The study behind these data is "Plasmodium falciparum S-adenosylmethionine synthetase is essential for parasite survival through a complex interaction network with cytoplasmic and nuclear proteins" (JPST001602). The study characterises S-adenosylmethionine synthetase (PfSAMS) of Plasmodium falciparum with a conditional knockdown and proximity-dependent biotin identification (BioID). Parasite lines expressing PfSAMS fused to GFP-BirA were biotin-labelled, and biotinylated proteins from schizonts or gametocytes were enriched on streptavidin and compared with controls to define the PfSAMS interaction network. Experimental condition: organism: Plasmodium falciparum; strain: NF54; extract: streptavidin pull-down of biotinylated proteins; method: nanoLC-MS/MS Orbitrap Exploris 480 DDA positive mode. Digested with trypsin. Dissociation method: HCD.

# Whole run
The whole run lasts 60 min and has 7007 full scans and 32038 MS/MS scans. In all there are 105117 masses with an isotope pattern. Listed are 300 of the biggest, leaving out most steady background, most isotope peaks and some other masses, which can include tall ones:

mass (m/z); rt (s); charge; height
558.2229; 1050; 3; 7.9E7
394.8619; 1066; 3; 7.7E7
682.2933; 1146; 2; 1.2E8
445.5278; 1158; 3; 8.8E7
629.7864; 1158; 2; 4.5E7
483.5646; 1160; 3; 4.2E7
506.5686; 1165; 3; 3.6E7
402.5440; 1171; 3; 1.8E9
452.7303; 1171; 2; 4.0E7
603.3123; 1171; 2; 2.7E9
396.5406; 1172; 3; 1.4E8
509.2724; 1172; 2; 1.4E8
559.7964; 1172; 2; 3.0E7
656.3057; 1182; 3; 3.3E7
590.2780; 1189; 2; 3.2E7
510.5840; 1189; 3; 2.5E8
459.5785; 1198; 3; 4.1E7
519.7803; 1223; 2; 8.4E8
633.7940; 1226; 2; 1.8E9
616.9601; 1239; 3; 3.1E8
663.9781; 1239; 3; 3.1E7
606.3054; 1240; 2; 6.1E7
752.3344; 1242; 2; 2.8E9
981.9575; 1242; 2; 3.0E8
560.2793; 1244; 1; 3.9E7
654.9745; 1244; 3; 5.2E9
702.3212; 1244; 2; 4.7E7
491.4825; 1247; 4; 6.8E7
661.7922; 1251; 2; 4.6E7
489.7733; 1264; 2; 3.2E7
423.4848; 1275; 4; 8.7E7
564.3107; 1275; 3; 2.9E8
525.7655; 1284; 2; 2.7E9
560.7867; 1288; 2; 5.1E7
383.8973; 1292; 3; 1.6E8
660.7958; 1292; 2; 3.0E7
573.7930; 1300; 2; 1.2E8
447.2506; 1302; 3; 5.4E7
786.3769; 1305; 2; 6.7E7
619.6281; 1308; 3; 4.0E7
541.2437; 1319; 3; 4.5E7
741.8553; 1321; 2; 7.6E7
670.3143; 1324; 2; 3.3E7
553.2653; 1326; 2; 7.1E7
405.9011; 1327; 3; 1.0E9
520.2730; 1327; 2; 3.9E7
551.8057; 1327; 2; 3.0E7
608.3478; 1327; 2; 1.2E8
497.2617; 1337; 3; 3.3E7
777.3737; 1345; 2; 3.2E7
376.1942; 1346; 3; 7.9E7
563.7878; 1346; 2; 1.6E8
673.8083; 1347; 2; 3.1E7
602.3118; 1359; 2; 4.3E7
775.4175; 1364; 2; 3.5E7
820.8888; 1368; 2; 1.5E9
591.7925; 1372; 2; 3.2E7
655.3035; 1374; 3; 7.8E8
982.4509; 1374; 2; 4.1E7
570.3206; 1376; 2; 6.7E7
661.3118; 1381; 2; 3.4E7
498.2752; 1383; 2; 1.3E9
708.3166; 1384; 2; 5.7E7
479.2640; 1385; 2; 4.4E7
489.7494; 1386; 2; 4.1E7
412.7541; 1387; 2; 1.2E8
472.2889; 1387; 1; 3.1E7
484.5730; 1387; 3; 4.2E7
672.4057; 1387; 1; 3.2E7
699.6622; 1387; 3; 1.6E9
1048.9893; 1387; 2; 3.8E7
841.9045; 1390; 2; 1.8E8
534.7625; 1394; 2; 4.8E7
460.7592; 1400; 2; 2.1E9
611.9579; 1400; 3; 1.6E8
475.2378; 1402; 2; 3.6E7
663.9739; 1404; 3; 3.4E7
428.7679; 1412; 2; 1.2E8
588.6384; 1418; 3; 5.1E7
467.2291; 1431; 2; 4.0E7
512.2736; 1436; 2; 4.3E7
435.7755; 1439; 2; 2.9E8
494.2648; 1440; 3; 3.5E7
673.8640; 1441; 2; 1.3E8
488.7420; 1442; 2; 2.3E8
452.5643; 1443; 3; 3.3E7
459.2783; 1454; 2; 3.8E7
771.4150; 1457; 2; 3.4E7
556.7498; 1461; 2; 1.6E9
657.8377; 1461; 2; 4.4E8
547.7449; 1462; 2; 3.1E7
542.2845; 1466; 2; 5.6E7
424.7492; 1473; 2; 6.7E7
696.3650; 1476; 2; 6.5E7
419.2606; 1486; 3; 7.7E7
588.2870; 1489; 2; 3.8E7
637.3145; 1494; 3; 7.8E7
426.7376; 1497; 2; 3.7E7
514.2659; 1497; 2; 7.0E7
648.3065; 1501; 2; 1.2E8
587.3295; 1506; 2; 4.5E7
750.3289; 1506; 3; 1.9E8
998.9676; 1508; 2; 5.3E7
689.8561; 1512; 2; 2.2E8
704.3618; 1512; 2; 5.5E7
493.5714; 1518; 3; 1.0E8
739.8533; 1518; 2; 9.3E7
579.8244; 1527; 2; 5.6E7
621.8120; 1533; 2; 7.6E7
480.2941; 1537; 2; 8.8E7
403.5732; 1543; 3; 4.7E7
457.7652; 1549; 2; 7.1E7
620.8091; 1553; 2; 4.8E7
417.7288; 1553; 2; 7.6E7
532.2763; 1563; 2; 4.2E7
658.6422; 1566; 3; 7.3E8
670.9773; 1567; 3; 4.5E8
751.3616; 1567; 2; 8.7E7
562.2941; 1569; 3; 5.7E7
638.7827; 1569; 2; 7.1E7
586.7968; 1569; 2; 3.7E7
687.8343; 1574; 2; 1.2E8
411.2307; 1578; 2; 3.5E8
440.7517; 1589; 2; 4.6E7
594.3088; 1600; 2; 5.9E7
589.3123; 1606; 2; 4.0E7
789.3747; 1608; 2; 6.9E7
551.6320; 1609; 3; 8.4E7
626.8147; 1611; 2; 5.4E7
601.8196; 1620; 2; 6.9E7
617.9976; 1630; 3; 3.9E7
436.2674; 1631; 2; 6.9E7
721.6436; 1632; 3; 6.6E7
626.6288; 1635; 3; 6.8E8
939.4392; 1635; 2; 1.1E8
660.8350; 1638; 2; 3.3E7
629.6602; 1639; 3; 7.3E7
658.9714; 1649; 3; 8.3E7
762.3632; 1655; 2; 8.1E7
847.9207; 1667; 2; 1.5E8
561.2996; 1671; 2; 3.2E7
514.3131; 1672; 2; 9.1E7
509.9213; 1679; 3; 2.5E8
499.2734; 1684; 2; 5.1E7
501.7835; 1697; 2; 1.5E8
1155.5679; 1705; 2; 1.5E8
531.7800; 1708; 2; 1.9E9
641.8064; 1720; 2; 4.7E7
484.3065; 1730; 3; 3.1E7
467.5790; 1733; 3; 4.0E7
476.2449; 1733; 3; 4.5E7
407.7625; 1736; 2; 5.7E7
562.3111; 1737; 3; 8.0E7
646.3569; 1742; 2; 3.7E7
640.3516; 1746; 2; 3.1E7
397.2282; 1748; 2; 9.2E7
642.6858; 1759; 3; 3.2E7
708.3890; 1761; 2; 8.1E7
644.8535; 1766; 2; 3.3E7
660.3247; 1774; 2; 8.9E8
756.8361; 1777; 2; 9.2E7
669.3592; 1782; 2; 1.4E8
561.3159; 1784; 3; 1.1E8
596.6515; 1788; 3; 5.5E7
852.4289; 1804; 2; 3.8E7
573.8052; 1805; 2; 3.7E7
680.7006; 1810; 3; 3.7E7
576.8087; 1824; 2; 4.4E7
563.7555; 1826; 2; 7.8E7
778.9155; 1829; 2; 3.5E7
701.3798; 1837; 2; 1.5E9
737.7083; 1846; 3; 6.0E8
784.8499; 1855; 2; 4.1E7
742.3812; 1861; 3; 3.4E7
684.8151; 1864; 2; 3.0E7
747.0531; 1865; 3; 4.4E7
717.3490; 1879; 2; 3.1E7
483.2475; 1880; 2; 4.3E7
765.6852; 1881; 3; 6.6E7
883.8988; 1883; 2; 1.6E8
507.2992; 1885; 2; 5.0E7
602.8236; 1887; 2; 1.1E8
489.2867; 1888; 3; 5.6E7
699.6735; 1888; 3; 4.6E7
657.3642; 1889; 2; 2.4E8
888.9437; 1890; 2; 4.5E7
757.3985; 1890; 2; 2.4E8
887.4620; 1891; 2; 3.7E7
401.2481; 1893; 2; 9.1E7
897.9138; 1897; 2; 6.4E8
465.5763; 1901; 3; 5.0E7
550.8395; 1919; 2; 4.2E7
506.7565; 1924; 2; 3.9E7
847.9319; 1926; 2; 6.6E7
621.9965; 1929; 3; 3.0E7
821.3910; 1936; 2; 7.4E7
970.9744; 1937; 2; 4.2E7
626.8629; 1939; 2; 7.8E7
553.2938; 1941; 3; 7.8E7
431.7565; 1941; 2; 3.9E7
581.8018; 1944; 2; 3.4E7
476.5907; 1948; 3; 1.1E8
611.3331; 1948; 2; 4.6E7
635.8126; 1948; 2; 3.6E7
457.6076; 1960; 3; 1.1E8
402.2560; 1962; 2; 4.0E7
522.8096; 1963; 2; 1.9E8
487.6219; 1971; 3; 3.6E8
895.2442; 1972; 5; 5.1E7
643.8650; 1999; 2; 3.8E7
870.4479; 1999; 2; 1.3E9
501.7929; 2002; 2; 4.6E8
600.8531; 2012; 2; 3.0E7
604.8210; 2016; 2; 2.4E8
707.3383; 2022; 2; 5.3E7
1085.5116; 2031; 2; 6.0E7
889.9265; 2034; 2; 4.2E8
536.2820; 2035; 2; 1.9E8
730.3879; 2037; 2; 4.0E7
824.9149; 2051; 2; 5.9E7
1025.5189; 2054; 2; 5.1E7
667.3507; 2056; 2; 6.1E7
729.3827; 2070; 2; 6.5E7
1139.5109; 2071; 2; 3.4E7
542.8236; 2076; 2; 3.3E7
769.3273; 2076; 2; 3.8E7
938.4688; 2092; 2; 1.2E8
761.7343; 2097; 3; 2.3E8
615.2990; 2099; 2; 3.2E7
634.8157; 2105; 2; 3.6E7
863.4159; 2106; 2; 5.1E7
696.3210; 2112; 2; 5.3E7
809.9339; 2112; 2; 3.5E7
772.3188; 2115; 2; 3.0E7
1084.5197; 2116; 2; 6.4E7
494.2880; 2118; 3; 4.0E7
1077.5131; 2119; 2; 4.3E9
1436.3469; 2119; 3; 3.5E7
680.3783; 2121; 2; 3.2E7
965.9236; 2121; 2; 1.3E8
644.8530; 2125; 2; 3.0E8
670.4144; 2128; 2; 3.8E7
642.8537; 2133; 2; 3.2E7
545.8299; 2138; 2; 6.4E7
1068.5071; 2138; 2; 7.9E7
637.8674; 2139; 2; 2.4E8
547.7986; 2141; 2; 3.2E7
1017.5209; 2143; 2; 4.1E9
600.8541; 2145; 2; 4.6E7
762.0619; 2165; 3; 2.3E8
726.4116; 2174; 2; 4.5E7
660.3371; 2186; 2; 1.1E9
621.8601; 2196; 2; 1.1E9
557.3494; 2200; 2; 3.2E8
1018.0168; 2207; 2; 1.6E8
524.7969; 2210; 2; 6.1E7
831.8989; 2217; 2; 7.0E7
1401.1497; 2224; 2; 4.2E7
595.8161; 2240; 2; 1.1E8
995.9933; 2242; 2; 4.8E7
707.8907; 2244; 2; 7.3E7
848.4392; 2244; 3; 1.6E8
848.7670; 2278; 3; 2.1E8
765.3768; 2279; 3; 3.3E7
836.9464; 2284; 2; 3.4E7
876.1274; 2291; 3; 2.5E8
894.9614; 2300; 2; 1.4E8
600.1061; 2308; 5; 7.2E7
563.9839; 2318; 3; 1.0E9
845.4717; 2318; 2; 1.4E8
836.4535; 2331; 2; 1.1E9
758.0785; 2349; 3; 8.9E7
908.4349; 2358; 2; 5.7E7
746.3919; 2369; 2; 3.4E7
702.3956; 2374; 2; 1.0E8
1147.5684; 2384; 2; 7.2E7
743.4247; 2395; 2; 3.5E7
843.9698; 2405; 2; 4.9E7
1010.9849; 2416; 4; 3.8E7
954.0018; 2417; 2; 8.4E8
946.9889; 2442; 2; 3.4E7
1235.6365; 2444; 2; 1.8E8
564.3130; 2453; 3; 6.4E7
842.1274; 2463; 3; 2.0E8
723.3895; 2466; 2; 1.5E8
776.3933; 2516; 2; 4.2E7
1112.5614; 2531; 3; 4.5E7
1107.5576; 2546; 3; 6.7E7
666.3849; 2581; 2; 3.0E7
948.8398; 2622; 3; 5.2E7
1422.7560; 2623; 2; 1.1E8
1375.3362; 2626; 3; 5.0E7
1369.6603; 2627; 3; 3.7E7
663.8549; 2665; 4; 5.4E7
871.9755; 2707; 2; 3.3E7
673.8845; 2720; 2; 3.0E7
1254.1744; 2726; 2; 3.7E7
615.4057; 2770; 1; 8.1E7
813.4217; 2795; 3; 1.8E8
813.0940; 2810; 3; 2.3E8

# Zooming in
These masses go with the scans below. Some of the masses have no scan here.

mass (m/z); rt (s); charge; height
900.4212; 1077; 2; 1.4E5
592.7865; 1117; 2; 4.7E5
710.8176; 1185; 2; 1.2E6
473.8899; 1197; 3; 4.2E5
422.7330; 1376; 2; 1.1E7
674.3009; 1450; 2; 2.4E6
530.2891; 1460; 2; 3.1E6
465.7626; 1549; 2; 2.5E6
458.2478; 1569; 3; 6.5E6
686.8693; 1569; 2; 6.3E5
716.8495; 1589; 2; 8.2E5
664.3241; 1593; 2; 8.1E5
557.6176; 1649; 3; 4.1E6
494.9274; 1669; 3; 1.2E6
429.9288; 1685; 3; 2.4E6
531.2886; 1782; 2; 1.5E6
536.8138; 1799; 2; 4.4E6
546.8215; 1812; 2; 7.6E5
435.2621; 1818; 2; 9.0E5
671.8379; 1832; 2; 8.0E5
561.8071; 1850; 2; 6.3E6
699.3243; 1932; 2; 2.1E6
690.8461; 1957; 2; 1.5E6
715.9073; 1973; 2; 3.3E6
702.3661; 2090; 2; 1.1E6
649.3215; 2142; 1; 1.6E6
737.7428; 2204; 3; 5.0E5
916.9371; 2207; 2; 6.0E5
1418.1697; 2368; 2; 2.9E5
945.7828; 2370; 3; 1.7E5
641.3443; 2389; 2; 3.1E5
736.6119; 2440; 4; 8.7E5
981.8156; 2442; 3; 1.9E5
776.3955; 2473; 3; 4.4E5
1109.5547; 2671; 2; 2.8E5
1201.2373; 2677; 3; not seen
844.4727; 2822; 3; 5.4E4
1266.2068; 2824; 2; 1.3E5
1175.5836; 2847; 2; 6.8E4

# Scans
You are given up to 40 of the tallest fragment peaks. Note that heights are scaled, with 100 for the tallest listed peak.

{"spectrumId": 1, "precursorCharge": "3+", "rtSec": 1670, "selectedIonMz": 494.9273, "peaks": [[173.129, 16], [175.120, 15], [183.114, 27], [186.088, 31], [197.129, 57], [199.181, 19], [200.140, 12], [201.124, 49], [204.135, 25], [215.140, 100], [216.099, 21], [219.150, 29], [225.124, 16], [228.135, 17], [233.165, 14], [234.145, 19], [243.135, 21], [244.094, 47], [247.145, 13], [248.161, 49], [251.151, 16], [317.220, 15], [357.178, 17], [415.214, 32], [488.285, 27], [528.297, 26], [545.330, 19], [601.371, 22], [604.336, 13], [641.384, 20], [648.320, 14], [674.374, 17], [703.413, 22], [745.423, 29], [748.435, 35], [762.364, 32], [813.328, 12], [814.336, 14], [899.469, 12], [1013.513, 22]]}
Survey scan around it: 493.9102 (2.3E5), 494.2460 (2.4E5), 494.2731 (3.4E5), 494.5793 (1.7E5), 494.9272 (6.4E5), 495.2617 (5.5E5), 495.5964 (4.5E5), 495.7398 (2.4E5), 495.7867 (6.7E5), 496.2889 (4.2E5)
Fragment ions: 200.140 is a2; 228.135 is b2; 357.178 is b3; 415.214 is y3; 528.297 is y4; 641.384 is y5; 899.469 is y7; 1013.513 is y8
Potential peptides:
1. INELNEEIIHMK, probability 0.99

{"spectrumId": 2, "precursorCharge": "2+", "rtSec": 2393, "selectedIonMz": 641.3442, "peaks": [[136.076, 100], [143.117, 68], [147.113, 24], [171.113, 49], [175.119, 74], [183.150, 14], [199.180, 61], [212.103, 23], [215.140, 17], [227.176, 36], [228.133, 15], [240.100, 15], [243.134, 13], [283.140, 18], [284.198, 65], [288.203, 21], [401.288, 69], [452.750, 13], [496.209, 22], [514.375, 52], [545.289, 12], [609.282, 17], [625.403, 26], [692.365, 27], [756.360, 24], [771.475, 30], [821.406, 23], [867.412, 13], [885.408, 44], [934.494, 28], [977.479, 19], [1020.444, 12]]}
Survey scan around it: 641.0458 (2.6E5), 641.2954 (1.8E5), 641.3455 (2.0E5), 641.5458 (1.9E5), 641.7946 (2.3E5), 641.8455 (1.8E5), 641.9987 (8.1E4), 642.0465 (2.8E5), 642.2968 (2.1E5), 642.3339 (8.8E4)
Fragment ions: 143.117 is a2; 147.113 is y1; 171.113 is b2; 284.198 is b3; 496.209 is y4; 692.365 is y6-CH4SO; 756.360 is y6; 821.406 is y7-CH4SO; 885.408 is y7; 934.494 is y8-CH4SO
Potential peptides:
1. GILLEFLDSM[+15.9949]K, probability 0.99

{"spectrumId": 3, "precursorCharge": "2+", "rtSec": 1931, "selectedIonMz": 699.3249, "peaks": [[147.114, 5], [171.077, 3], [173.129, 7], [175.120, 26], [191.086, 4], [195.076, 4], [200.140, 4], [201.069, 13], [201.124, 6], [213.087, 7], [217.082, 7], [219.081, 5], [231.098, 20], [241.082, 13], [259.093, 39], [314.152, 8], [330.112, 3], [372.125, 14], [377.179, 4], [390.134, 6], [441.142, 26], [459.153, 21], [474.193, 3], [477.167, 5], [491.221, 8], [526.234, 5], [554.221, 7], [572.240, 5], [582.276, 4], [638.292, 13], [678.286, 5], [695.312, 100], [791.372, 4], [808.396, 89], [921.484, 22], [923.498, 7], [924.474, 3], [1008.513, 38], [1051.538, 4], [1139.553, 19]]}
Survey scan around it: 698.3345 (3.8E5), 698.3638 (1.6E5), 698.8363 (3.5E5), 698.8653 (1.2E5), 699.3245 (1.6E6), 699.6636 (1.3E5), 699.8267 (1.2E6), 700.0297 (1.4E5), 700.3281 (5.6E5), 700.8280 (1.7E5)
Fragment ions: 173.129 is int. SI-CO; 175.120 is y1; 191.086 is int. MS-CO; 201.069 is int. MS-H2O; 201.124 is int. SI; 219.081 is int. MS; 231.098 is a2; 241.082 is b2-H2O; 259.093 is b2; 372.125 is b3-H2O; 377.179 is y3; 390.134 is b3; 459.153 is b4-H2O; 474.193 is y4-NH3; 477.167 is b4; 491.221 is y4; 572.240 is b5-H2O; 638.292 is y5; 678.286 is y6-NH3; 695.312 is y6; 791.372 is y7-NH3; 808.396 is y7; 921.484 is y8; 1008.513 is y9; 1139.553 is y10
Potential peptides:
1. EEMSILGFNSDR, probability 0.99

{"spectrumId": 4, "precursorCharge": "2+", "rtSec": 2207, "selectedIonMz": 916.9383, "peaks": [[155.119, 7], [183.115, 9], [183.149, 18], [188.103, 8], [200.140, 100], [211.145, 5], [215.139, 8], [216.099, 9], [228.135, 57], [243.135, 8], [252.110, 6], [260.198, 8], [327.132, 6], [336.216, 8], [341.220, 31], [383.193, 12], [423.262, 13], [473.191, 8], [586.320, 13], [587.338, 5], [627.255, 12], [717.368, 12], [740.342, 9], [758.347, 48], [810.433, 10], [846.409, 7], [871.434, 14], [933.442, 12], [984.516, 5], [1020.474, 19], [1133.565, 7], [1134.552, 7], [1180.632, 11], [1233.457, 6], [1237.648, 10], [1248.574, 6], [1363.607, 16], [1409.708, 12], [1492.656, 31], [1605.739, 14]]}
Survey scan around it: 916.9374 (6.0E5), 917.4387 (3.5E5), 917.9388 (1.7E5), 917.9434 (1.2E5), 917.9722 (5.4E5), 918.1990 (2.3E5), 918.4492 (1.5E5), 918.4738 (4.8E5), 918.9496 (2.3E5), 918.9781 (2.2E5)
Fragment ions: 200.140 is a2; 215.139 is int. IE-CO; 228.135 is b2; 243.135 is int. IE; 260.198 is y2; 327.132 is int. YY; 341.220 is b3; 423.262 is y3; 473.191 is int. IEDD; 586.320 is y4; 717.368 is y5; 846.409 is y6; 933.442 is y7; 1020.474 is y8; 1133.565 is y9; 1363.607 is y11; 1492.656 is y12; 1605.739 is y13
Potential peptides:
1. NLIEDDLSSEMYYIK, probability 0.99

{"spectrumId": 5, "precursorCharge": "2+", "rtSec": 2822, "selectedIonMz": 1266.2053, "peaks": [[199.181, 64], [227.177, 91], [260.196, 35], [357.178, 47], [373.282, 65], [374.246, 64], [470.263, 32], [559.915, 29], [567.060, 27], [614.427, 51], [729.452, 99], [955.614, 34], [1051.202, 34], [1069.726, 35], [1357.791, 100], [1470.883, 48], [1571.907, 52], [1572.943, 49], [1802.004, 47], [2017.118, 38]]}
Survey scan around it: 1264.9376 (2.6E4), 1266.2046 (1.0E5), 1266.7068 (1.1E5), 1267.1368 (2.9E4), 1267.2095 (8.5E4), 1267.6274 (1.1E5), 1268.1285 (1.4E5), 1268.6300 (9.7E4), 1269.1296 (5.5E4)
Fragment ions: 199.181 is a2; 227.177 is b2; 260.196 is y2; 357.178 is int. IDQ; 373.282 is y3; 374.246 is b3; 470.263 is int. LIDQ; 614.427 is y5; 729.452 is y6; 955.614 is y8; 1357.791 is y12; 1470.883 is y13; 1571.907 is y14
Potential peptides:
1. LLFAATNNDTIDSSLLIDQIIIK, probability 0.90

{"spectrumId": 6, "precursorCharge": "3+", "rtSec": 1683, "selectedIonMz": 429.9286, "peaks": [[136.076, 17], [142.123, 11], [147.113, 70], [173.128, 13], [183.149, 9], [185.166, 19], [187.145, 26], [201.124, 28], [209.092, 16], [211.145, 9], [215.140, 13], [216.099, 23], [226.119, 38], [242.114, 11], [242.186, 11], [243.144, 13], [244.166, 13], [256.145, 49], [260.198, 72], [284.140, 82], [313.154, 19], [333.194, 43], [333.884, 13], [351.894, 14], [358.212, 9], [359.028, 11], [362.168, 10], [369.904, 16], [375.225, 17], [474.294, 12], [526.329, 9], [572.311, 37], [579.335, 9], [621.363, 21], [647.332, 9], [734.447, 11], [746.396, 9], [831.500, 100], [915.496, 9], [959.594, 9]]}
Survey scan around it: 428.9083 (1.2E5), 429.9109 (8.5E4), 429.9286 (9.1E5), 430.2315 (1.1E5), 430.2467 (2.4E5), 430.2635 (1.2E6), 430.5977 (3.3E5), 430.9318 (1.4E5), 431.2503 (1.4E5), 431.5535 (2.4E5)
Fragment ions: 147.113 is y1; 187.145 is a2; 215.140 is b2; 242.186 is y2-H2O; 260.198 is y2; 358.212 is int. PIF; 375.225 is y3; 474.294 is y4; 572.311 is int. PIFVD; 579.335 is y10-NH3²⁺; 621.363 is y5; 734.447 is y6; 831.500 is y7; 959.594 is y8
Potential peptides:
1. ITNKPIFVDLK, probability 0.99

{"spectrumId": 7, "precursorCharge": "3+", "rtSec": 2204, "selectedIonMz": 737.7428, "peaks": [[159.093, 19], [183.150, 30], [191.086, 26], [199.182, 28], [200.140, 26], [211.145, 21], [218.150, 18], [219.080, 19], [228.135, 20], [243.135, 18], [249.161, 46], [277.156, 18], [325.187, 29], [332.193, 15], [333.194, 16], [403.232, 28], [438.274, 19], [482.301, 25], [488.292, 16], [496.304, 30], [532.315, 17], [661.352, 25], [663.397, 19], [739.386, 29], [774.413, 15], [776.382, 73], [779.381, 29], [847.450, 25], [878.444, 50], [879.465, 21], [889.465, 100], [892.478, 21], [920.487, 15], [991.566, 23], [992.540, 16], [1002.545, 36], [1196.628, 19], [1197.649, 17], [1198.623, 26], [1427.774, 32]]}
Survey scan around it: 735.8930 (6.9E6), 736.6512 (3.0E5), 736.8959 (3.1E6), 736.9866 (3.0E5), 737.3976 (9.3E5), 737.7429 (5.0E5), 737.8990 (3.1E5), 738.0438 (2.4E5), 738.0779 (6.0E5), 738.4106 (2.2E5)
Fragment ions: 191.086 is a2; 200.140 is y2-H2O; 218.150 is y2; 219.080 is b2; 325.187 is int. PIN; 332.193 is y3; 438.274 is int. PINL; 661.352 is y6; 776.382 is y7; 889.465 is y8; 1002.545 is y9; 1427.774 is y13
Potential peptides:
1. MSPINLKPTNILLDESLNAK, probability 0.90

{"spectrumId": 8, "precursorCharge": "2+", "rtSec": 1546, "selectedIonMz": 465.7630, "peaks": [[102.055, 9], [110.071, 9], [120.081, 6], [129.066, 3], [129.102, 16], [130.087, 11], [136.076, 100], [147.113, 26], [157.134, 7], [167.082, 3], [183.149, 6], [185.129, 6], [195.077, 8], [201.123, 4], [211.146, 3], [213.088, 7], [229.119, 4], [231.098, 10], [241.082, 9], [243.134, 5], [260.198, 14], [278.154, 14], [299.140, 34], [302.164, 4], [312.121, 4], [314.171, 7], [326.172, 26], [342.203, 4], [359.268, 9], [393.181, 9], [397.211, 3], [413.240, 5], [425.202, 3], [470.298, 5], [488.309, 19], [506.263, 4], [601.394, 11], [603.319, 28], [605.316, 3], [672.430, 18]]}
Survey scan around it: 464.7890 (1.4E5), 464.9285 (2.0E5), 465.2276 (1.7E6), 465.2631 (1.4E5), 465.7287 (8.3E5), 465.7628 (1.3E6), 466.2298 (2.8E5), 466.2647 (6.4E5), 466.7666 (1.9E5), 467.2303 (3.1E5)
Fragment ions: 102.055 is a1; 129.102 is y1-H2O; 130.087 is y1-NH3; 147.113 is y1; 231.098 is a2; 241.082 is b2-H2O; 260.198 is y2; 312.121 is b3-H2O; 314.171 is int. EAL; 342.203 is int. LEV; 359.268 is y3; 413.240 is int. ALEV; 425.202 is b4-H2O; 470.298 is y4-H2O; 488.309 is y4; 601.394 is y5; 672.430 is y6
Potential peptides:
1. EEALEVLK, probability 0.99

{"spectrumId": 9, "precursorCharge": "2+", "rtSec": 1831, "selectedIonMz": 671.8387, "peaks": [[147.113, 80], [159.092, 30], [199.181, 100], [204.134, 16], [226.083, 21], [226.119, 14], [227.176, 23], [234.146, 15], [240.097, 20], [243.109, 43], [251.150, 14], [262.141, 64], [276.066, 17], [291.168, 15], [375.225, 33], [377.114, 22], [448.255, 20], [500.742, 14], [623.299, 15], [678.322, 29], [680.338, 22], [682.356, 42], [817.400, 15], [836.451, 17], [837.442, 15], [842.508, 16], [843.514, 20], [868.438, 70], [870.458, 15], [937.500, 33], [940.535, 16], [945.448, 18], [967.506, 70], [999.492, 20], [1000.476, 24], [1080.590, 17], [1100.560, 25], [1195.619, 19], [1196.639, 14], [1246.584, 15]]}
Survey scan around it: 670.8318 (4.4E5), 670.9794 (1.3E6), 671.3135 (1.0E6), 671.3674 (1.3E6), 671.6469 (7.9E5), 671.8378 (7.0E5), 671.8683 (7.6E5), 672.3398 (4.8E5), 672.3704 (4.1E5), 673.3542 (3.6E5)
Fragment ions: 147.113 is y1; 226.083 is b2-NH3; 234.146 is y2; 243.109 is b2; 836.451 is y7; 937.500 is y8; 1100.560 is y9
Potential peptides:
1. NQYTFDLNLSK, probability 0.99

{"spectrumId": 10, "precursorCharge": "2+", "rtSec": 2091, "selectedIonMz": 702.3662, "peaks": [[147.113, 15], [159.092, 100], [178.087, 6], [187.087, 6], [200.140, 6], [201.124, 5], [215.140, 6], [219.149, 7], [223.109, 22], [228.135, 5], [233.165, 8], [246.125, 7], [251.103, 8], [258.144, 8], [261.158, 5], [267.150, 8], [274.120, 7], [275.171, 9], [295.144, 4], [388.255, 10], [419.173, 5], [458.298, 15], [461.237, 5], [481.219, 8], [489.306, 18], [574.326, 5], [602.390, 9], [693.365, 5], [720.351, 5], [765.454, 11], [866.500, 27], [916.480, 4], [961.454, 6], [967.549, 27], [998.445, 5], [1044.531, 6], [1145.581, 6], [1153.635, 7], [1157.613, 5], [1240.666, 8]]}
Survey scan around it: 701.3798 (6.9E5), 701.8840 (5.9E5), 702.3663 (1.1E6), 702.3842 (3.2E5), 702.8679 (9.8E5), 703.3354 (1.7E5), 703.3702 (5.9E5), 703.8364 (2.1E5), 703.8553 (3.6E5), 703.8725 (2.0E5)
Fragment ions: 147.113 is y1; 159.092 is Imm-W; 215.140 is int. LT; 223.109 is a2; 246.125 is int. SW-CO; 251.103 is b2; 258.144 is y2-NH3; 274.120 is int. SW; 275.171 is y2; 388.255 is y3; 419.173 is b3-H2O; 489.306 is y4; 602.390 is y5; 693.365 is parent-H2O²⁺; 765.454 is y6; 866.500 is y7; 967.549 is y8; 1153.635 is y9; 1240.666 is y10
Potential peptides:
1. YSWTTYLTLQK, probability 0.99

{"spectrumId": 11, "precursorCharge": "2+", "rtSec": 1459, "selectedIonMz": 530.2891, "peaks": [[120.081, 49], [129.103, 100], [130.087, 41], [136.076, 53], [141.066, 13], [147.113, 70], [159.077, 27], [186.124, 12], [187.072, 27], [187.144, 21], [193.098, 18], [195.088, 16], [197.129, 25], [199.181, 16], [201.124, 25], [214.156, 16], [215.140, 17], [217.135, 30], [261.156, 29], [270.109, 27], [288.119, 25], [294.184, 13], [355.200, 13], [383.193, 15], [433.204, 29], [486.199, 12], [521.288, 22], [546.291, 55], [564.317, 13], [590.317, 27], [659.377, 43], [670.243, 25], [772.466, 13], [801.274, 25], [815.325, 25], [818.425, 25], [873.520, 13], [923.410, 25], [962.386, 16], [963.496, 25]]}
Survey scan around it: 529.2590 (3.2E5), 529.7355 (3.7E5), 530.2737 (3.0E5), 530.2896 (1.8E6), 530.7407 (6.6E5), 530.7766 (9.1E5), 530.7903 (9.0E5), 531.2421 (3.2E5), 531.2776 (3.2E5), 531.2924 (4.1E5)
Fragment ions: 129.103 is y1-H2O; 130.087 is y1-NH3; 147.113 is y1; 159.077 is a2; 187.072 is b2; 261.156 is y2; 270.109 is b3-H2O; 288.119 is b3; 383.193 is b4-H2O; 433.204 is y4; 521.288 is parent-H2O²⁺; 546.291 is y5; 659.377 is y6; 772.466 is y7
Potential peptides:
1. GETLILGDNK, probability 0.99

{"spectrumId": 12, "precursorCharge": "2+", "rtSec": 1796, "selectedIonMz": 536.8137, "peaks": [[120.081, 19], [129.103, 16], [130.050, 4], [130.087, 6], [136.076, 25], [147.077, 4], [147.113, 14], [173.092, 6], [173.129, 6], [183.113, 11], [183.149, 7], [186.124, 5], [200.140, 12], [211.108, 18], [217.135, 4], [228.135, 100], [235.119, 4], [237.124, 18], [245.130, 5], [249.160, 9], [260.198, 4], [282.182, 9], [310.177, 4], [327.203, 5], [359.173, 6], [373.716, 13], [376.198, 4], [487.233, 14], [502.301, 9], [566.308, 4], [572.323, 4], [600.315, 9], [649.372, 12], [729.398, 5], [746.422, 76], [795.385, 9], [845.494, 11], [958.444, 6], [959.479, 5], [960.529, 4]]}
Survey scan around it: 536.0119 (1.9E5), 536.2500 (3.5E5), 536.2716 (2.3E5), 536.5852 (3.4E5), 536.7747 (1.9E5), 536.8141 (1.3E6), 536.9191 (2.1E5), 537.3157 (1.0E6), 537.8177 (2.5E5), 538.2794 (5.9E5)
Fragment ions: 120.081 is Imm-F; 129.103 is y1-H2O; 130.087 is y1-NH3; 147.113 is y1; 200.140 is a2; 211.108 is b2-NH3; 217.135 is int. PF-CO; 228.135 is b2; 245.130 is int. PF; 260.198 is y2; 310.177 is b3-NH3; 327.203 is b3; 359.173 is int. PFN; 373.716 is y6²⁺; 487.233 is int. PFNQ; 502.301 is y4; 600.315 is int. PFNQL; 649.372 is y5; 729.398 is y6-NH3; 746.422 is y6; 845.494 is y7
Potential peptides:
1. LNVPFNQLK, probability 0.99

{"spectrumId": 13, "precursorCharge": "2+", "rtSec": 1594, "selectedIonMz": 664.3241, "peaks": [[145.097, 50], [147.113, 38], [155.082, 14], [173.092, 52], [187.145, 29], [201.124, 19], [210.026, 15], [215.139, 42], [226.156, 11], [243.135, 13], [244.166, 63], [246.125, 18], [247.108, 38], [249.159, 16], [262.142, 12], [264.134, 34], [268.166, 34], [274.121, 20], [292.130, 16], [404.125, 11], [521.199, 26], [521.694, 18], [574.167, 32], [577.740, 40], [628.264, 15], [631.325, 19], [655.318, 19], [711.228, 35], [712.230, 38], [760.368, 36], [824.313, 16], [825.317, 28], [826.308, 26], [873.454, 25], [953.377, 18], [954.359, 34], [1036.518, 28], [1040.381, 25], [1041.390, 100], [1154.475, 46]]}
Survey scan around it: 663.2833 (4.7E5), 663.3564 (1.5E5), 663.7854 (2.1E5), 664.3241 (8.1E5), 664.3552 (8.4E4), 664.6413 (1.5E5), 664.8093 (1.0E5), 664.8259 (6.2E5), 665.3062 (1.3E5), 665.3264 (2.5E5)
Fragment ions: 147.113 is y1; 226.156 is y2-H2O; 244.166 is y2; 264.134 is a2; 274.121 is b2-H2O; 292.130 is b2; 404.125 is int. ENC[+57.0215]; 631.325 is y5; 655.318 is parent-H2O²⁺; 760.368 is y6; 873.454 is y7; 953.377 is b7-H2O; 1036.518 is y8
Potential peptides:
1. QYYIENC[+57.0215]LPK, probability 0.99

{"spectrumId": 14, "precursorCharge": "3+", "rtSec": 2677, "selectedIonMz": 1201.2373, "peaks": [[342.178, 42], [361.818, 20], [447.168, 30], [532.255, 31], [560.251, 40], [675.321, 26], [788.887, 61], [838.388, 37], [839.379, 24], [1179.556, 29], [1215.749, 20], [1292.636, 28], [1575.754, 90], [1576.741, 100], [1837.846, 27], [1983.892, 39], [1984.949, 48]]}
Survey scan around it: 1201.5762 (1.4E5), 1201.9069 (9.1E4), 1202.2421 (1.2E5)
Fragment ions: 342.178 is int. NNI; 447.168 is b4; 532.255 is a5; 560.251 is b5; 675.321 is y5; 838.388 is y6; 1179.556 is y9; 1292.636 is y10; 1575.754 is y13
Potential peptides:
1. SMNNIYNVNNINNIFNFPADLNNLYNNHYK, probability 0.60

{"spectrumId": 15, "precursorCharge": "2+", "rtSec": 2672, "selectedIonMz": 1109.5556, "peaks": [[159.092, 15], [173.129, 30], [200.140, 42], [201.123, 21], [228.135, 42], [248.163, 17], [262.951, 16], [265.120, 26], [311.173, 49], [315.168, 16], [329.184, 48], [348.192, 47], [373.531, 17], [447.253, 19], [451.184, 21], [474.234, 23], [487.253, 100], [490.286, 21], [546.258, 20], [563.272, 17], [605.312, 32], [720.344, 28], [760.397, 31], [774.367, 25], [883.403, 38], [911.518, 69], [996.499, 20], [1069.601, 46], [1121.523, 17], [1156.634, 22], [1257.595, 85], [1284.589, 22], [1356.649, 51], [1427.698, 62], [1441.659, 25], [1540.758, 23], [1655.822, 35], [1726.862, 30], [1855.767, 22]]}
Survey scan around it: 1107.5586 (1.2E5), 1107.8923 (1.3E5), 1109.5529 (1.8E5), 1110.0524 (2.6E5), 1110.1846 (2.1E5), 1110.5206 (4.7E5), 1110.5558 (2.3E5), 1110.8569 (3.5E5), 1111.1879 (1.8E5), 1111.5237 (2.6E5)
Fragment ions: 200.140 is a2; 228.135 is b2; 248.163 is y2; 265.120 is int. TY; 311.173 is b3-H2O; 329.184 is b3; 451.184 is int. TYAD; 474.234 is b4-H2O; 490.286 is y4; 546.258 is b5-NH3; 563.272 is b5; 605.312 is y5; 720.344 is y6; 774.367 is b7-NH3; 883.403 is y7; 996.499 is y8; 1257.595 is y10; 1356.649 is y11; 1427.698 is y12; 1655.822 is y14; 1726.862 is y15
Potential peptides:
1. NLTYADLAVFNLYDDIETK, probability 0.99

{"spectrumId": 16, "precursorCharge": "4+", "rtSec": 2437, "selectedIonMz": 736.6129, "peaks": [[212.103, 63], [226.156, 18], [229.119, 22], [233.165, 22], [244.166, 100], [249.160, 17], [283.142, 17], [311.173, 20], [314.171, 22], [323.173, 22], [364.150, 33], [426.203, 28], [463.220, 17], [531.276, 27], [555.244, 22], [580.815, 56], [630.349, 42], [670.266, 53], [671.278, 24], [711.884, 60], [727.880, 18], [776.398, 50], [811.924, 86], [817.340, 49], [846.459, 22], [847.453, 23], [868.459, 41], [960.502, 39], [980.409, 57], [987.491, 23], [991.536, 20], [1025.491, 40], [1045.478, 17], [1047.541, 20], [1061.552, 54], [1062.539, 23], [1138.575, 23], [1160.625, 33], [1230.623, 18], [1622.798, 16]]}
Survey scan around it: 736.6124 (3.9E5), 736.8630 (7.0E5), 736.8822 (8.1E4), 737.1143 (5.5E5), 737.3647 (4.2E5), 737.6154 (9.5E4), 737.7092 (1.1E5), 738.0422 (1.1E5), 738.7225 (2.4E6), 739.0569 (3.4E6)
Fragment ions: 212.103 is int. PN; 226.156 is y2-H2O; 229.119 is b2; 244.166 is y2; 311.173 is int. PNV; 314.171 is int. LAE; 364.150 is int. AEY; 463.220 is int. AEYV; 531.276 is y9²⁺; 555.244 is int. PNVDE; 580.815 is y10²⁺; 630.349 is y11²⁺; 670.266 is int. PNVDED; 711.884 is y12²⁺; 776.398 is y13²⁺; 811.924 is y14²⁺; 846.459 is y7; 868.459 is y15²⁺; 960.502 is y8; 1061.552 is y9; 1160.625 is y10
Potential peptides:
1. DIPNVDEDFYLAEYVVTNHQLSHPK, probability 0.90

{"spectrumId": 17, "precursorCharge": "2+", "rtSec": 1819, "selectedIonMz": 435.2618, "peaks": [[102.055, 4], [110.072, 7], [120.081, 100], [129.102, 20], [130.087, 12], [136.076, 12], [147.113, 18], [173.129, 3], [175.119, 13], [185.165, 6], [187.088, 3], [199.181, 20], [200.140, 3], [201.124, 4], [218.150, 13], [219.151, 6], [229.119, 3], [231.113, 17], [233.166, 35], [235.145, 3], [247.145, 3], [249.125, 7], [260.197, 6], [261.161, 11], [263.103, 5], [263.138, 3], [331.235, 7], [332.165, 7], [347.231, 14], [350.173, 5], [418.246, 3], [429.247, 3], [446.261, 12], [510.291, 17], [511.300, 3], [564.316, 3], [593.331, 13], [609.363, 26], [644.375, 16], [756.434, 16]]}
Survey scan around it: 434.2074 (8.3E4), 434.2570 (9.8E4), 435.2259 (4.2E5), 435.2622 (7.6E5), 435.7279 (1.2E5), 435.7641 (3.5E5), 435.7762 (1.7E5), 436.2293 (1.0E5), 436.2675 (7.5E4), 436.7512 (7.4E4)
Fragment ions: 120.081 is Imm-F; 129.102 is y1-H2O; 130.087 is y1-NH3; 136.076 is Imm-Y; 147.113 is y1; 173.129 is int. SL-CO; 201.124 is int. SL; 219.151 is int. FV-CO; 233.166 is a2; 235.145 is int. VY-CO; 247.145 is int. FV; 260.197 is y2; 261.161 is b2; 263.138 is int. VY; 332.165 is int. VYS-H2O; 347.231 is y3; 350.173 is int. VYS; 510.291 is y4; 609.363 is y5; 756.434 is y6
Potential peptides:
1. LFVYSLK, probability 0.99

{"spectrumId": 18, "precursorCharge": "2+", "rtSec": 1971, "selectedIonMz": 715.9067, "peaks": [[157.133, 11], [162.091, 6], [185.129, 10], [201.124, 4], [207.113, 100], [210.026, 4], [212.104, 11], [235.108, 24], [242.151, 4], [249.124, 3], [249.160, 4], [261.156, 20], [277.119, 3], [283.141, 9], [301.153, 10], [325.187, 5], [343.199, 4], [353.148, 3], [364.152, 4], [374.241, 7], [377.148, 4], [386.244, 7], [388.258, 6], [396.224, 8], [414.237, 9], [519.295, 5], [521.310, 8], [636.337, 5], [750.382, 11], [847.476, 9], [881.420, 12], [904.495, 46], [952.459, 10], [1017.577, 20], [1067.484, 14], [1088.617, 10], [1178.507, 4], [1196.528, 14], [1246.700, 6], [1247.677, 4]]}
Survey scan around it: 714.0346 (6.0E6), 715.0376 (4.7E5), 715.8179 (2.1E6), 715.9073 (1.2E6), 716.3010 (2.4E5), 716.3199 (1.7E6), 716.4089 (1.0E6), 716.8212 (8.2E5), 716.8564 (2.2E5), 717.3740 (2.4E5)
Fragment ions: 157.133 is a2; 185.129 is b2; 201.124 is y2-NH3; 242.151 is b3; 301.153 is int. AGTA; 325.187 is b4-H2O; 343.199 is b4; 386.244 is a5; 388.258 is y4; 396.224 is b5-H2O; 414.237 is b5; 519.295 is y5; 847.476 is y9; 904.495 is y10; 1017.577 is y11; 1088.617 is y12; 1246.700 is y14
Potential peptides:
1. IAGTAIGGGTLMGLAK, probability 0.99

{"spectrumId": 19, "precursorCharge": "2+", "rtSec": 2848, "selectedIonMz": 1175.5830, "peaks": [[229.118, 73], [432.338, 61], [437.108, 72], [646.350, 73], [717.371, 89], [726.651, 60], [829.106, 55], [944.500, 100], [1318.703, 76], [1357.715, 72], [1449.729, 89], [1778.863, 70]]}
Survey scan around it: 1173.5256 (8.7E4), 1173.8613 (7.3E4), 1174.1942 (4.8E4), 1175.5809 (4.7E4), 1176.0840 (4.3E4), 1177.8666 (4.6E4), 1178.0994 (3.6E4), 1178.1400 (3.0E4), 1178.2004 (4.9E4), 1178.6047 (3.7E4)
Fragment ions: 229.118 is b2; 646.350 is y6; 717.371 is y7; 944.500 is y9; 1318.703 is y12; 1449.729 is y13; 1778.863 is y16
Potential peptides:
1. VELTEEEAMNFLNIALGEAEK, probability 0.90

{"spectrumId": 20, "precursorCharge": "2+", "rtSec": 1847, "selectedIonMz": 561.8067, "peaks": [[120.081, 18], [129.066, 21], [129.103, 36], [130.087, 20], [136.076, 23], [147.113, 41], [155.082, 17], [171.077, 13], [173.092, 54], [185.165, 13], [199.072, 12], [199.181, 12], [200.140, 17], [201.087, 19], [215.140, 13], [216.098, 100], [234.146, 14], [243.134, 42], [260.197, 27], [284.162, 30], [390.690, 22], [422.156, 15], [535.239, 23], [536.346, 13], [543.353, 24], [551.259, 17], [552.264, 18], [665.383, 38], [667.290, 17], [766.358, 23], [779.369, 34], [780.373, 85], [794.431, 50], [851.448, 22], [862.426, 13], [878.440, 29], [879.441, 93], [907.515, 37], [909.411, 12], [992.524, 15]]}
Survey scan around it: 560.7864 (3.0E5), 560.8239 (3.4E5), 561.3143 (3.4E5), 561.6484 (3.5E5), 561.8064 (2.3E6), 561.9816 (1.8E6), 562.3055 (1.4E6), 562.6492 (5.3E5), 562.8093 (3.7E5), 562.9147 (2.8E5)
Fragment ions: 129.103 is y1-H2O; 130.087 is y1-NH3; 136.076 is Imm-Y; 147.113 is y1; 199.072 is b2-NH3; 216.098 is b2; 260.197 is y2; 422.156 is int. EEY; 535.239 is int. IEEY; 536.346 is y4; 665.383 is y5; 794.431 is y6; 907.515 is y7
Potential peptides:
1. TNIEEYLIK, probability 0.99

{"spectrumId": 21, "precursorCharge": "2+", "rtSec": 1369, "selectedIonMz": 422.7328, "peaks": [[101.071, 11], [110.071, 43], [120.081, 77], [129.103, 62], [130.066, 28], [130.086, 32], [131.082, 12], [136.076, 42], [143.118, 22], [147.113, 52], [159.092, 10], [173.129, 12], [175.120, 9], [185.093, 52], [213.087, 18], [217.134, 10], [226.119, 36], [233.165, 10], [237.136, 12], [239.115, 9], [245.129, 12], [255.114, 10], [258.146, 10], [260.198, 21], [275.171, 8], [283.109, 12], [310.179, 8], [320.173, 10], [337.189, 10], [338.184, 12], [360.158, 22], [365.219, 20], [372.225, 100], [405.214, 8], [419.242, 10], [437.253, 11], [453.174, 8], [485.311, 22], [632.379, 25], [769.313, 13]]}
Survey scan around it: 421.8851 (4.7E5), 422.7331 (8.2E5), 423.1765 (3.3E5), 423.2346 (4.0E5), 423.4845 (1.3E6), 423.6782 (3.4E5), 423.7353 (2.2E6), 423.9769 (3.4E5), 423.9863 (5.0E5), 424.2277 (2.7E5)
Fragment ions: 101.071 is Imm-Q; 120.081 is Imm-F; 129.103 is y1-H2O; 130.086 is y1-NH3; 147.113 is y1; 185.093 is a2; 213.087 is b2; 217.134 is int. PF-CO; 226.119 is int. PQ; 245.129 is int. PF; 258.146 is y2-NH3; 275.171 is y2; 360.158 is b3; 365.219 is y6²⁺; 372.225 is y3; 485.311 is y4; 632.379 is y5
Potential peptides:
1. DPFLPQK, probability 0.99

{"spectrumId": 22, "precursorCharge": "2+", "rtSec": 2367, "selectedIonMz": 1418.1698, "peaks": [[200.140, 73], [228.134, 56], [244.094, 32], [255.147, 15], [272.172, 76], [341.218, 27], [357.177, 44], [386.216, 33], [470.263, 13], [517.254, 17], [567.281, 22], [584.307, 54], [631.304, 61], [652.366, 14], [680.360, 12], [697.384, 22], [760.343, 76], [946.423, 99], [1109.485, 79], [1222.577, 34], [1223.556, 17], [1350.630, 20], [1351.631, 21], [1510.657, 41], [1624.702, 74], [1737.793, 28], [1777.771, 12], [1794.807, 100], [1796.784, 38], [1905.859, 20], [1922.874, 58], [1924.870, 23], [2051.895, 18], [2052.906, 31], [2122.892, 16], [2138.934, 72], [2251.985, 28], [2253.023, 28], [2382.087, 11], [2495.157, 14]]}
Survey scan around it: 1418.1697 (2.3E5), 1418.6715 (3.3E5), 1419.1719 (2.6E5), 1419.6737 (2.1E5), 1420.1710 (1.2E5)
Fragment ions: 200.140 is a2; 228.134 is b2; 244.094 is int. NE; 255.147 is y2-NH3; 272.172 is y2; 341.218 is b3; 357.177 is int. INE; 386.216 is y3; 470.263 is int. IINE; 517.254 is y4; 567.281 is b5-NH3; 584.307 is b5; 631.304 is y5; 680.360 is b6-NH3; 697.384 is b6; 760.343 is y6; 946.423 is y7; 1109.485 is y8; 1222.577 is y9; 1350.630 is y10; 1351.631 is y10 13C; 1510.657 is y11; 1624.702 is y12; 1737.793 is y13; 1777.771 is y14-NH3; 1794.807 is y14; 1905.859 is y15-NH3; 1922.874 is y15; 2051.895 is y16; 2052.906 is y16 13C; 2138.934 is y17; 2251.985 is y18; 2495.157 is y20
Potential peptides:
1. NIINELSEQGLNC[+57.0215]QLYWENMNPR, probability 0.98

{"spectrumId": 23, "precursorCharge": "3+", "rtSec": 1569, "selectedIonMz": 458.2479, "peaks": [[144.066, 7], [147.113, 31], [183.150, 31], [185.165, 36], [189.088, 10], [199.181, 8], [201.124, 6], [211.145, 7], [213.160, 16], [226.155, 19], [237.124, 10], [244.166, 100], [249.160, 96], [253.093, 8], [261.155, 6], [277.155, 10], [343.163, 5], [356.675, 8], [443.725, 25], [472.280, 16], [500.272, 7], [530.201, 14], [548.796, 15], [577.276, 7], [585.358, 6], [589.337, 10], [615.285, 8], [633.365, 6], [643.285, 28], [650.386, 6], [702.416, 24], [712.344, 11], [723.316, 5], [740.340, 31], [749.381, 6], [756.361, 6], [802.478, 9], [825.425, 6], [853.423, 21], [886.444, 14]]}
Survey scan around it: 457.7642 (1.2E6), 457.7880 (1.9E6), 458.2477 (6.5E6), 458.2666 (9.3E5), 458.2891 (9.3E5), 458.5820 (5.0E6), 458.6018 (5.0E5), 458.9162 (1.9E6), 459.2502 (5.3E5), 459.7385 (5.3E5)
Fragment ions: 147.113 is y1; 183.150 is int. LP-CO; 211.145 is int. LP; 226.155 is y2-H2O; 244.166 is y2; 249.160 is a2; 253.093 is int. HD; 277.155 is b2; 443.725 is y7²⁺; 500.272 is y8²⁺; 530.201 is int. HDNY; 548.796 is y9²⁺; 577.276 is int. PIHDN; 740.340 is int. PIHDNY; 749.381 is y6; 825.425 is a7; 853.423 is b7; 886.444 is y7
Potential peptides:
1. YLPIHDNYIPK, probability 0.99

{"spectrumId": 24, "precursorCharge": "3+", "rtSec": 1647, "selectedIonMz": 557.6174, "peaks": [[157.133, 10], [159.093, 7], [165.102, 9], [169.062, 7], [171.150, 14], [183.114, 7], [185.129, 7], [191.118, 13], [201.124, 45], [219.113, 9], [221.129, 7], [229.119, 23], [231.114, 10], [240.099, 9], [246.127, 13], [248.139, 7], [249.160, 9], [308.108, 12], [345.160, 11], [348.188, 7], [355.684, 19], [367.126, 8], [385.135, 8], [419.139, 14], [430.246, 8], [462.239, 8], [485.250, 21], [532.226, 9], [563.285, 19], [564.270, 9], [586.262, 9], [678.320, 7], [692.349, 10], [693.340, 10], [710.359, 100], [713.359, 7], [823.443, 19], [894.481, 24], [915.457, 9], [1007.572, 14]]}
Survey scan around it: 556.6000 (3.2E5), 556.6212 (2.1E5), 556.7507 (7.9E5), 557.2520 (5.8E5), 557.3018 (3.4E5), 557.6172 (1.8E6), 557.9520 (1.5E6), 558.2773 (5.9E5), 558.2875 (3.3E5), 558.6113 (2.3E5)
Fragment ions: 157.133 is int. IA-CO; 185.129 is int. IA; 201.124 is a2; 229.119 is b2; 308.108 is int. FC[+57.0215]; 345.160 is int. C[+57.0215]IA; 348.188 is y3; 355.684 is y6²⁺; 485.250 is y4; 692.349 is y6-H2O; 693.340 is y6-NH3; 710.359 is y6; 713.359 is y12-NH3²⁺; 823.443 is y7; 894.481 is y8; 1007.572 is y9
Potential peptides:
1. VEQFC[+57.0215]IALPQHSNK, probability 0.99

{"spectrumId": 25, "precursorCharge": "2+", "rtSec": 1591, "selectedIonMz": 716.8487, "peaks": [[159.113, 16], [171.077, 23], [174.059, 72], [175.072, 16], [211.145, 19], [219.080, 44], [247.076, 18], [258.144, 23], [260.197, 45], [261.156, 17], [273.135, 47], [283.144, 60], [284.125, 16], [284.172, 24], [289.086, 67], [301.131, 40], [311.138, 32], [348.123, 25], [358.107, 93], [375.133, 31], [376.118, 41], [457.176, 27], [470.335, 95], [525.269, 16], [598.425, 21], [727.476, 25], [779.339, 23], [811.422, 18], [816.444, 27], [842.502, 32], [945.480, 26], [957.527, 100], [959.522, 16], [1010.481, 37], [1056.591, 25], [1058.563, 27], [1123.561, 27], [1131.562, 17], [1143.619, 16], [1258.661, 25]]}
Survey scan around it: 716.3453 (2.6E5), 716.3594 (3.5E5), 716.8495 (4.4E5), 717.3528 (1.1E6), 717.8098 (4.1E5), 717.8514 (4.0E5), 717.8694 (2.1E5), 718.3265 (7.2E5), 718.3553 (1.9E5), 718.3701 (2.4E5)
Fragment ions: 219.080 is a2; 247.076 is b2; 284.172 is y2; 358.107 is b3-NH3; 375.133 is b3; 816.444 is y7; 945.480 is y8; 1058.563 is y9
Potential peptides:
1. DMQLESGFQIHK, probability 0.90

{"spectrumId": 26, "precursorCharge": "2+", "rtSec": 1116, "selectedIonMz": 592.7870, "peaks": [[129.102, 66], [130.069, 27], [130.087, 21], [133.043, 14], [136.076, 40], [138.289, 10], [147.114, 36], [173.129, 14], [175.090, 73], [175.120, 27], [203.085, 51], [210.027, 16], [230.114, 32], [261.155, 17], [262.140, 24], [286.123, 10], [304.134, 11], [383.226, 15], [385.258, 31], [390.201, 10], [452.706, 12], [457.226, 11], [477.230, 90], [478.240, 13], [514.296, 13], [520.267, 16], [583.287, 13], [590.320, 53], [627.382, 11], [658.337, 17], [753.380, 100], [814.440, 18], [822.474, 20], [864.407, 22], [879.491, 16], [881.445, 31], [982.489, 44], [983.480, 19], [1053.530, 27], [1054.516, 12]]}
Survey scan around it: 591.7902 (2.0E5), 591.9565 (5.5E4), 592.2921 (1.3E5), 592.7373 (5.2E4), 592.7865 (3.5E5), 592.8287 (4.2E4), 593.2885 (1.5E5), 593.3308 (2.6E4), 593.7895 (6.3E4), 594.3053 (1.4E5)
Fragment ions: 129.102 is y1-H2O; 130.087 is y1-NH3; 136.076 is Imm-Y; 147.114 is y1; 175.090 is a2; 203.085 is b2; 230.114 is int. TQ; 262.140 is y2; 286.123 is b3-H2O; 304.134 is b3; 390.201 is y3; 477.230 is y4; 590.320 is y5; 753.380 is y6; 864.407 is y7-NH3; 881.445 is y7; 982.489 is y8; 1053.530 is y9
Potential peptides:
1. MATQYISQDK, probability 0.99

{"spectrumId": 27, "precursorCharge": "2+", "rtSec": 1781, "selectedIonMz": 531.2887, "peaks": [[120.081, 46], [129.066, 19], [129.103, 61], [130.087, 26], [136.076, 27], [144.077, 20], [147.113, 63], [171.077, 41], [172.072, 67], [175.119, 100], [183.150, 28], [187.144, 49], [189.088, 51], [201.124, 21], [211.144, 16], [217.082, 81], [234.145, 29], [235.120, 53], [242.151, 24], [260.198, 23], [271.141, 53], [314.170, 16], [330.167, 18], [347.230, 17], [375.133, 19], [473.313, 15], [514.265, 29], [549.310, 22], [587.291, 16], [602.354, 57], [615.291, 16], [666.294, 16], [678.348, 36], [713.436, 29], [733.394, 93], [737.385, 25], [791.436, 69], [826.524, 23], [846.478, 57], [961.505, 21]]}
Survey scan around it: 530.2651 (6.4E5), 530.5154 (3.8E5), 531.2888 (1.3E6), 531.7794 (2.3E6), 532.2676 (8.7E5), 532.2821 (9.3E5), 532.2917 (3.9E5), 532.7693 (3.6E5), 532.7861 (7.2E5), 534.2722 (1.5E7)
Fragment ions: 129.103 is y1-H2O; 130.087 is y1-NH3; 144.077 is a2; 147.113 is y1; 172.072 is b2; 234.145 is y2; 271.141 is b3; 314.170 is int. LEA; 347.230 is y3; 549.310 is y5; 678.348 is y6; 791.436 is y7
Potential peptides:
1. NGVLEAMISK, probability 0.99
Probably co-isolated: TDLMENVIK/2 at m/z 531.78, with 217.082 is b2; 260.198 is y2; 330.167 is b3; 473.313 is y4; 602.354 is y5; 733.394 is y6; 846.478 is y7; 961.505 is y8

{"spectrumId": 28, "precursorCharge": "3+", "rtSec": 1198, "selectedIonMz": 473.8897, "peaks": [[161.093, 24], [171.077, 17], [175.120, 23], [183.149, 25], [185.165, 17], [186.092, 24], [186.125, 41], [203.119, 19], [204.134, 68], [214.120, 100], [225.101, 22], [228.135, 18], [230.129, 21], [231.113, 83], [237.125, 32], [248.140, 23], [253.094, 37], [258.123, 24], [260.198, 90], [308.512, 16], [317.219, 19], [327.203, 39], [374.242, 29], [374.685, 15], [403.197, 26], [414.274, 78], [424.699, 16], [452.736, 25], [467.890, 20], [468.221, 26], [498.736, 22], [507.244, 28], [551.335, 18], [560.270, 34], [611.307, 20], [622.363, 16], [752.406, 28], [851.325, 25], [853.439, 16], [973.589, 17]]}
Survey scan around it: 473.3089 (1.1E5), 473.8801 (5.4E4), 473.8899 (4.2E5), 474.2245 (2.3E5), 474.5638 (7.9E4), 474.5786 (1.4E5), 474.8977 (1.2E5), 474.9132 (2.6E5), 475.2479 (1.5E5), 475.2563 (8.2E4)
Fragment ions: 186.125 is y2-H2O; 204.134 is y2; 248.140 is a2; 258.123 is b2-H2O; 317.219 is y3; 414.274 is y4; 467.890 is parent-H2O³⁺; 468.221 is parent-NH3³⁺; 498.736 is y9-NH3²⁺; 507.244 is y9²⁺; 551.335 is y5; 752.406 is y7; 851.325 is b7-H2O; 853.439 is y8
Potential peptides:
1. QFMC[+57.0215]TSNHPLGK, probability 0.99

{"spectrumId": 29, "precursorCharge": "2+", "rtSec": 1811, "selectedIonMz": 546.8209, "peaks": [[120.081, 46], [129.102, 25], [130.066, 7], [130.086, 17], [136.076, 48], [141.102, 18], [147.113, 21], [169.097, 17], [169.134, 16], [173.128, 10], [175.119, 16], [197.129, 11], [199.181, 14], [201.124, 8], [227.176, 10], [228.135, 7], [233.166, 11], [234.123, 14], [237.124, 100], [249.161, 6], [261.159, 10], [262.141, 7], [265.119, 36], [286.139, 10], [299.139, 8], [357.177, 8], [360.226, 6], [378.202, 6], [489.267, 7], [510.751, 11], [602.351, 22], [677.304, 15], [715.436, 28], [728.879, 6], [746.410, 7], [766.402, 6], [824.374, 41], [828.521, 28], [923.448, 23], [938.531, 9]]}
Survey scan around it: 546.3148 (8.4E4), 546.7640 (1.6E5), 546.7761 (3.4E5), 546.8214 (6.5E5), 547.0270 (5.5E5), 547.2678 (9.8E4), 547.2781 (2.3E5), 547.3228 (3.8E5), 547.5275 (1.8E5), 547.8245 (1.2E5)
Fragment ions: 129.102 is y1-H2O; 130.086 is y1-NH3; 136.076 is Imm-Y; 147.113 is y1; 199.181 is int. II-CO; 227.176 is int. II; 237.124 is a2; 265.119 is b2; 357.177 is int. LEN; 360.226 is y3; 378.202 is b3; 489.267 is y4; 602.351 is y5; 715.436 is y6; 828.521 is y7
Potential peptides:
1. TYIILENVK, probability 0.99

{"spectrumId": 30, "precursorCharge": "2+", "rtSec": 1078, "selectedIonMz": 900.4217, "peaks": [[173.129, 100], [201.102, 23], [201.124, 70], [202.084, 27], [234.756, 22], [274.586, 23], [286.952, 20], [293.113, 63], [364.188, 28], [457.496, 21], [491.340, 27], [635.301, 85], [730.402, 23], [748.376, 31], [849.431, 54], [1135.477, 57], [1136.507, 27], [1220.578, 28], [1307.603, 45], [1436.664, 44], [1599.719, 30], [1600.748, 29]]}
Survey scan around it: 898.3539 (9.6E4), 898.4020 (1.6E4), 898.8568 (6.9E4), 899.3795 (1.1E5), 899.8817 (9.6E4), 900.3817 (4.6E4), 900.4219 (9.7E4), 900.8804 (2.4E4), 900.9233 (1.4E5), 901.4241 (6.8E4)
Fragment ions: 173.129 is a2; 201.124 is b2; 202.084 is int. SN; 293.113 is int. YE; 364.188 is b3; 635.301 is y6; 748.376 is y7; 849.431 is y8; 1220.578 is y11; 1307.603 is y12; 1436.664 is y13; 1599.719 is y14
Potential peptides:
1. TVYESQNETISNTDAK, probability 0.90

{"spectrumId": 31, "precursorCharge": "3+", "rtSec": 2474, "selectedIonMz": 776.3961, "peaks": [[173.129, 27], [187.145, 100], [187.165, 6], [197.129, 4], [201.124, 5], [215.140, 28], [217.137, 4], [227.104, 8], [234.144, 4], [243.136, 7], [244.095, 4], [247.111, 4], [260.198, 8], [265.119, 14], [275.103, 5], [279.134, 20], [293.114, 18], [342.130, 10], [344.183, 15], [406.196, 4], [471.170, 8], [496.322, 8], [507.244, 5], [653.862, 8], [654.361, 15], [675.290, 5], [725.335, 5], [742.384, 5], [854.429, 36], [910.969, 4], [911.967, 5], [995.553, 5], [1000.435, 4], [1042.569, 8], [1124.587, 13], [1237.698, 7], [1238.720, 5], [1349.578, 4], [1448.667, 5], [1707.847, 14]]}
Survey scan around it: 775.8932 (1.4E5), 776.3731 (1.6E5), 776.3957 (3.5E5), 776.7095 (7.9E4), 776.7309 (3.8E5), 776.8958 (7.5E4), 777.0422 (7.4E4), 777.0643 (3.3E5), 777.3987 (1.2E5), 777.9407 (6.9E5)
Fragment ions: 187.145 is a2; 197.129 is b2-H2O; 215.140 is b2; 227.104 is int. PE; 243.136 is int. IE; 260.198 is y2; 265.119 is int. EY-CO; 275.103 is int. EY-H2O; 293.114 is int. EY; 342.130 is int. PED; 344.183 is b3; 406.196 is int. IEY; 471.170 is int. PEDE; 496.322 is y4; 507.244 is b4; 854.429 is y14²⁺; 910.969 is y15²⁺; 995.553 is y8; 1124.587 is y9; 1707.847 is y14
Potential peptides:
1. TIEYLPEDEIEEQLEHVIK, probability 0.99

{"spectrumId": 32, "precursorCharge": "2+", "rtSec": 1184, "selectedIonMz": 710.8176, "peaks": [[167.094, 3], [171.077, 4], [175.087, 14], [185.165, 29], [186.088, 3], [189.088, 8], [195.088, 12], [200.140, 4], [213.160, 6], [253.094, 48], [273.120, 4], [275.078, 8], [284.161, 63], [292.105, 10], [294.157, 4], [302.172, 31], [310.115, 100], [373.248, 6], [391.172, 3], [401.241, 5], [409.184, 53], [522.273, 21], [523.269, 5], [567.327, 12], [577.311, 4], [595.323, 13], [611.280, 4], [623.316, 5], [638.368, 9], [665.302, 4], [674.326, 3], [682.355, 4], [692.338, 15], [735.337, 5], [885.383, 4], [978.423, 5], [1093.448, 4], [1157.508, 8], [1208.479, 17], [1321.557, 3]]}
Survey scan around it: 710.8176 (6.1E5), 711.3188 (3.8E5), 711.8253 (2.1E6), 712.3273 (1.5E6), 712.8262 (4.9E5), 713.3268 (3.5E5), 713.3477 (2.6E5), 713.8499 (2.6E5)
Fragment ions: 185.165 is a2; 213.160 is b2; 735.337 is y6; 978.423 is y8; 1093.448 is y9; 1208.479 is y10; 1321.557 is y11
Potential peptides:
1. VLDDNENVDMEK, probability 0.90

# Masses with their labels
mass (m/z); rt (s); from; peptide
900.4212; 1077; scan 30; TVYESQNETISNTDAK
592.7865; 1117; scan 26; MATQYISQDK
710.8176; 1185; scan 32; VLDDNENVDMEK
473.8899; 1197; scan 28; QFMC[+57.0215]TSNHPLGK
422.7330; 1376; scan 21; DPFLPQK
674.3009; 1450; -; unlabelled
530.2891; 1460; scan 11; GETLILGDNK
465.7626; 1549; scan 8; EEALEVLK
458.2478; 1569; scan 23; YLPIHDNYIPK
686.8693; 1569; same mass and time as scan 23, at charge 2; YLPIHDNYIPK
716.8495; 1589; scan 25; DMQLESGFQIHK
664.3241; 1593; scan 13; QYYIENC[+57.0215]LPK
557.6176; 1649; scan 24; VEQFC[+57.0215]IALPQHSNK
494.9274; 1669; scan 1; INELNEEIIHMK
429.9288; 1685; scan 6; ITNKPIFVDLK
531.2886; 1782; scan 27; NGVLEAMISK
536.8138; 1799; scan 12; LNVPFNQLK
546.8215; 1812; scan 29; TYIILENVK
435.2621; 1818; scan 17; LFVYSLK
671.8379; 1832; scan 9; NQYTFDLNLSK
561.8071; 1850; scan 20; TNIEEYLIK
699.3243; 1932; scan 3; EEMSILGFNSDR
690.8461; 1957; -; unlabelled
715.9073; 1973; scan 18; IAGTAIGGGTLMGLAK
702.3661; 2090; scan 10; YSWTTYLTLQK
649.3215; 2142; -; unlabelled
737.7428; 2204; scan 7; MSPINLKPTNILLDESLNAK
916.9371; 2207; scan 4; NLIEDDLSSEMYYIK
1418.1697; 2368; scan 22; NIINELSEQGLNC[+57.0215]QLYWENMNPR
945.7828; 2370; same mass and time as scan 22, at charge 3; NIINELSEQGLNC[+57.0215]QLYWENMNPR
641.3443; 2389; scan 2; GILLEFLDSM[+15.9949]K
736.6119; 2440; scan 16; DIPNVDEDFYLAEYVVTNHQLSHPK
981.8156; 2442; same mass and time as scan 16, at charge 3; DIPNVDEDFYLAEYVVTNHQLSHPK
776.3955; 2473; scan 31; TIEYLPEDEIEEQLEHVIK
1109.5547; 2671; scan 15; NLTYADLAVFNLYDDIETK
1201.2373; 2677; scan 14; SMNNIYNVNNINNIFNFPADLNNLYNNHYK (uncertain)
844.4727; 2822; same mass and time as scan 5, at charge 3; LLFAATNNDTIDSSLLIDQIIIK
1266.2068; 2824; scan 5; LLFAATNNDTIDSSLLIDQIIIK
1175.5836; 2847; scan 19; VELTEEEAMNFLNIALGEAEK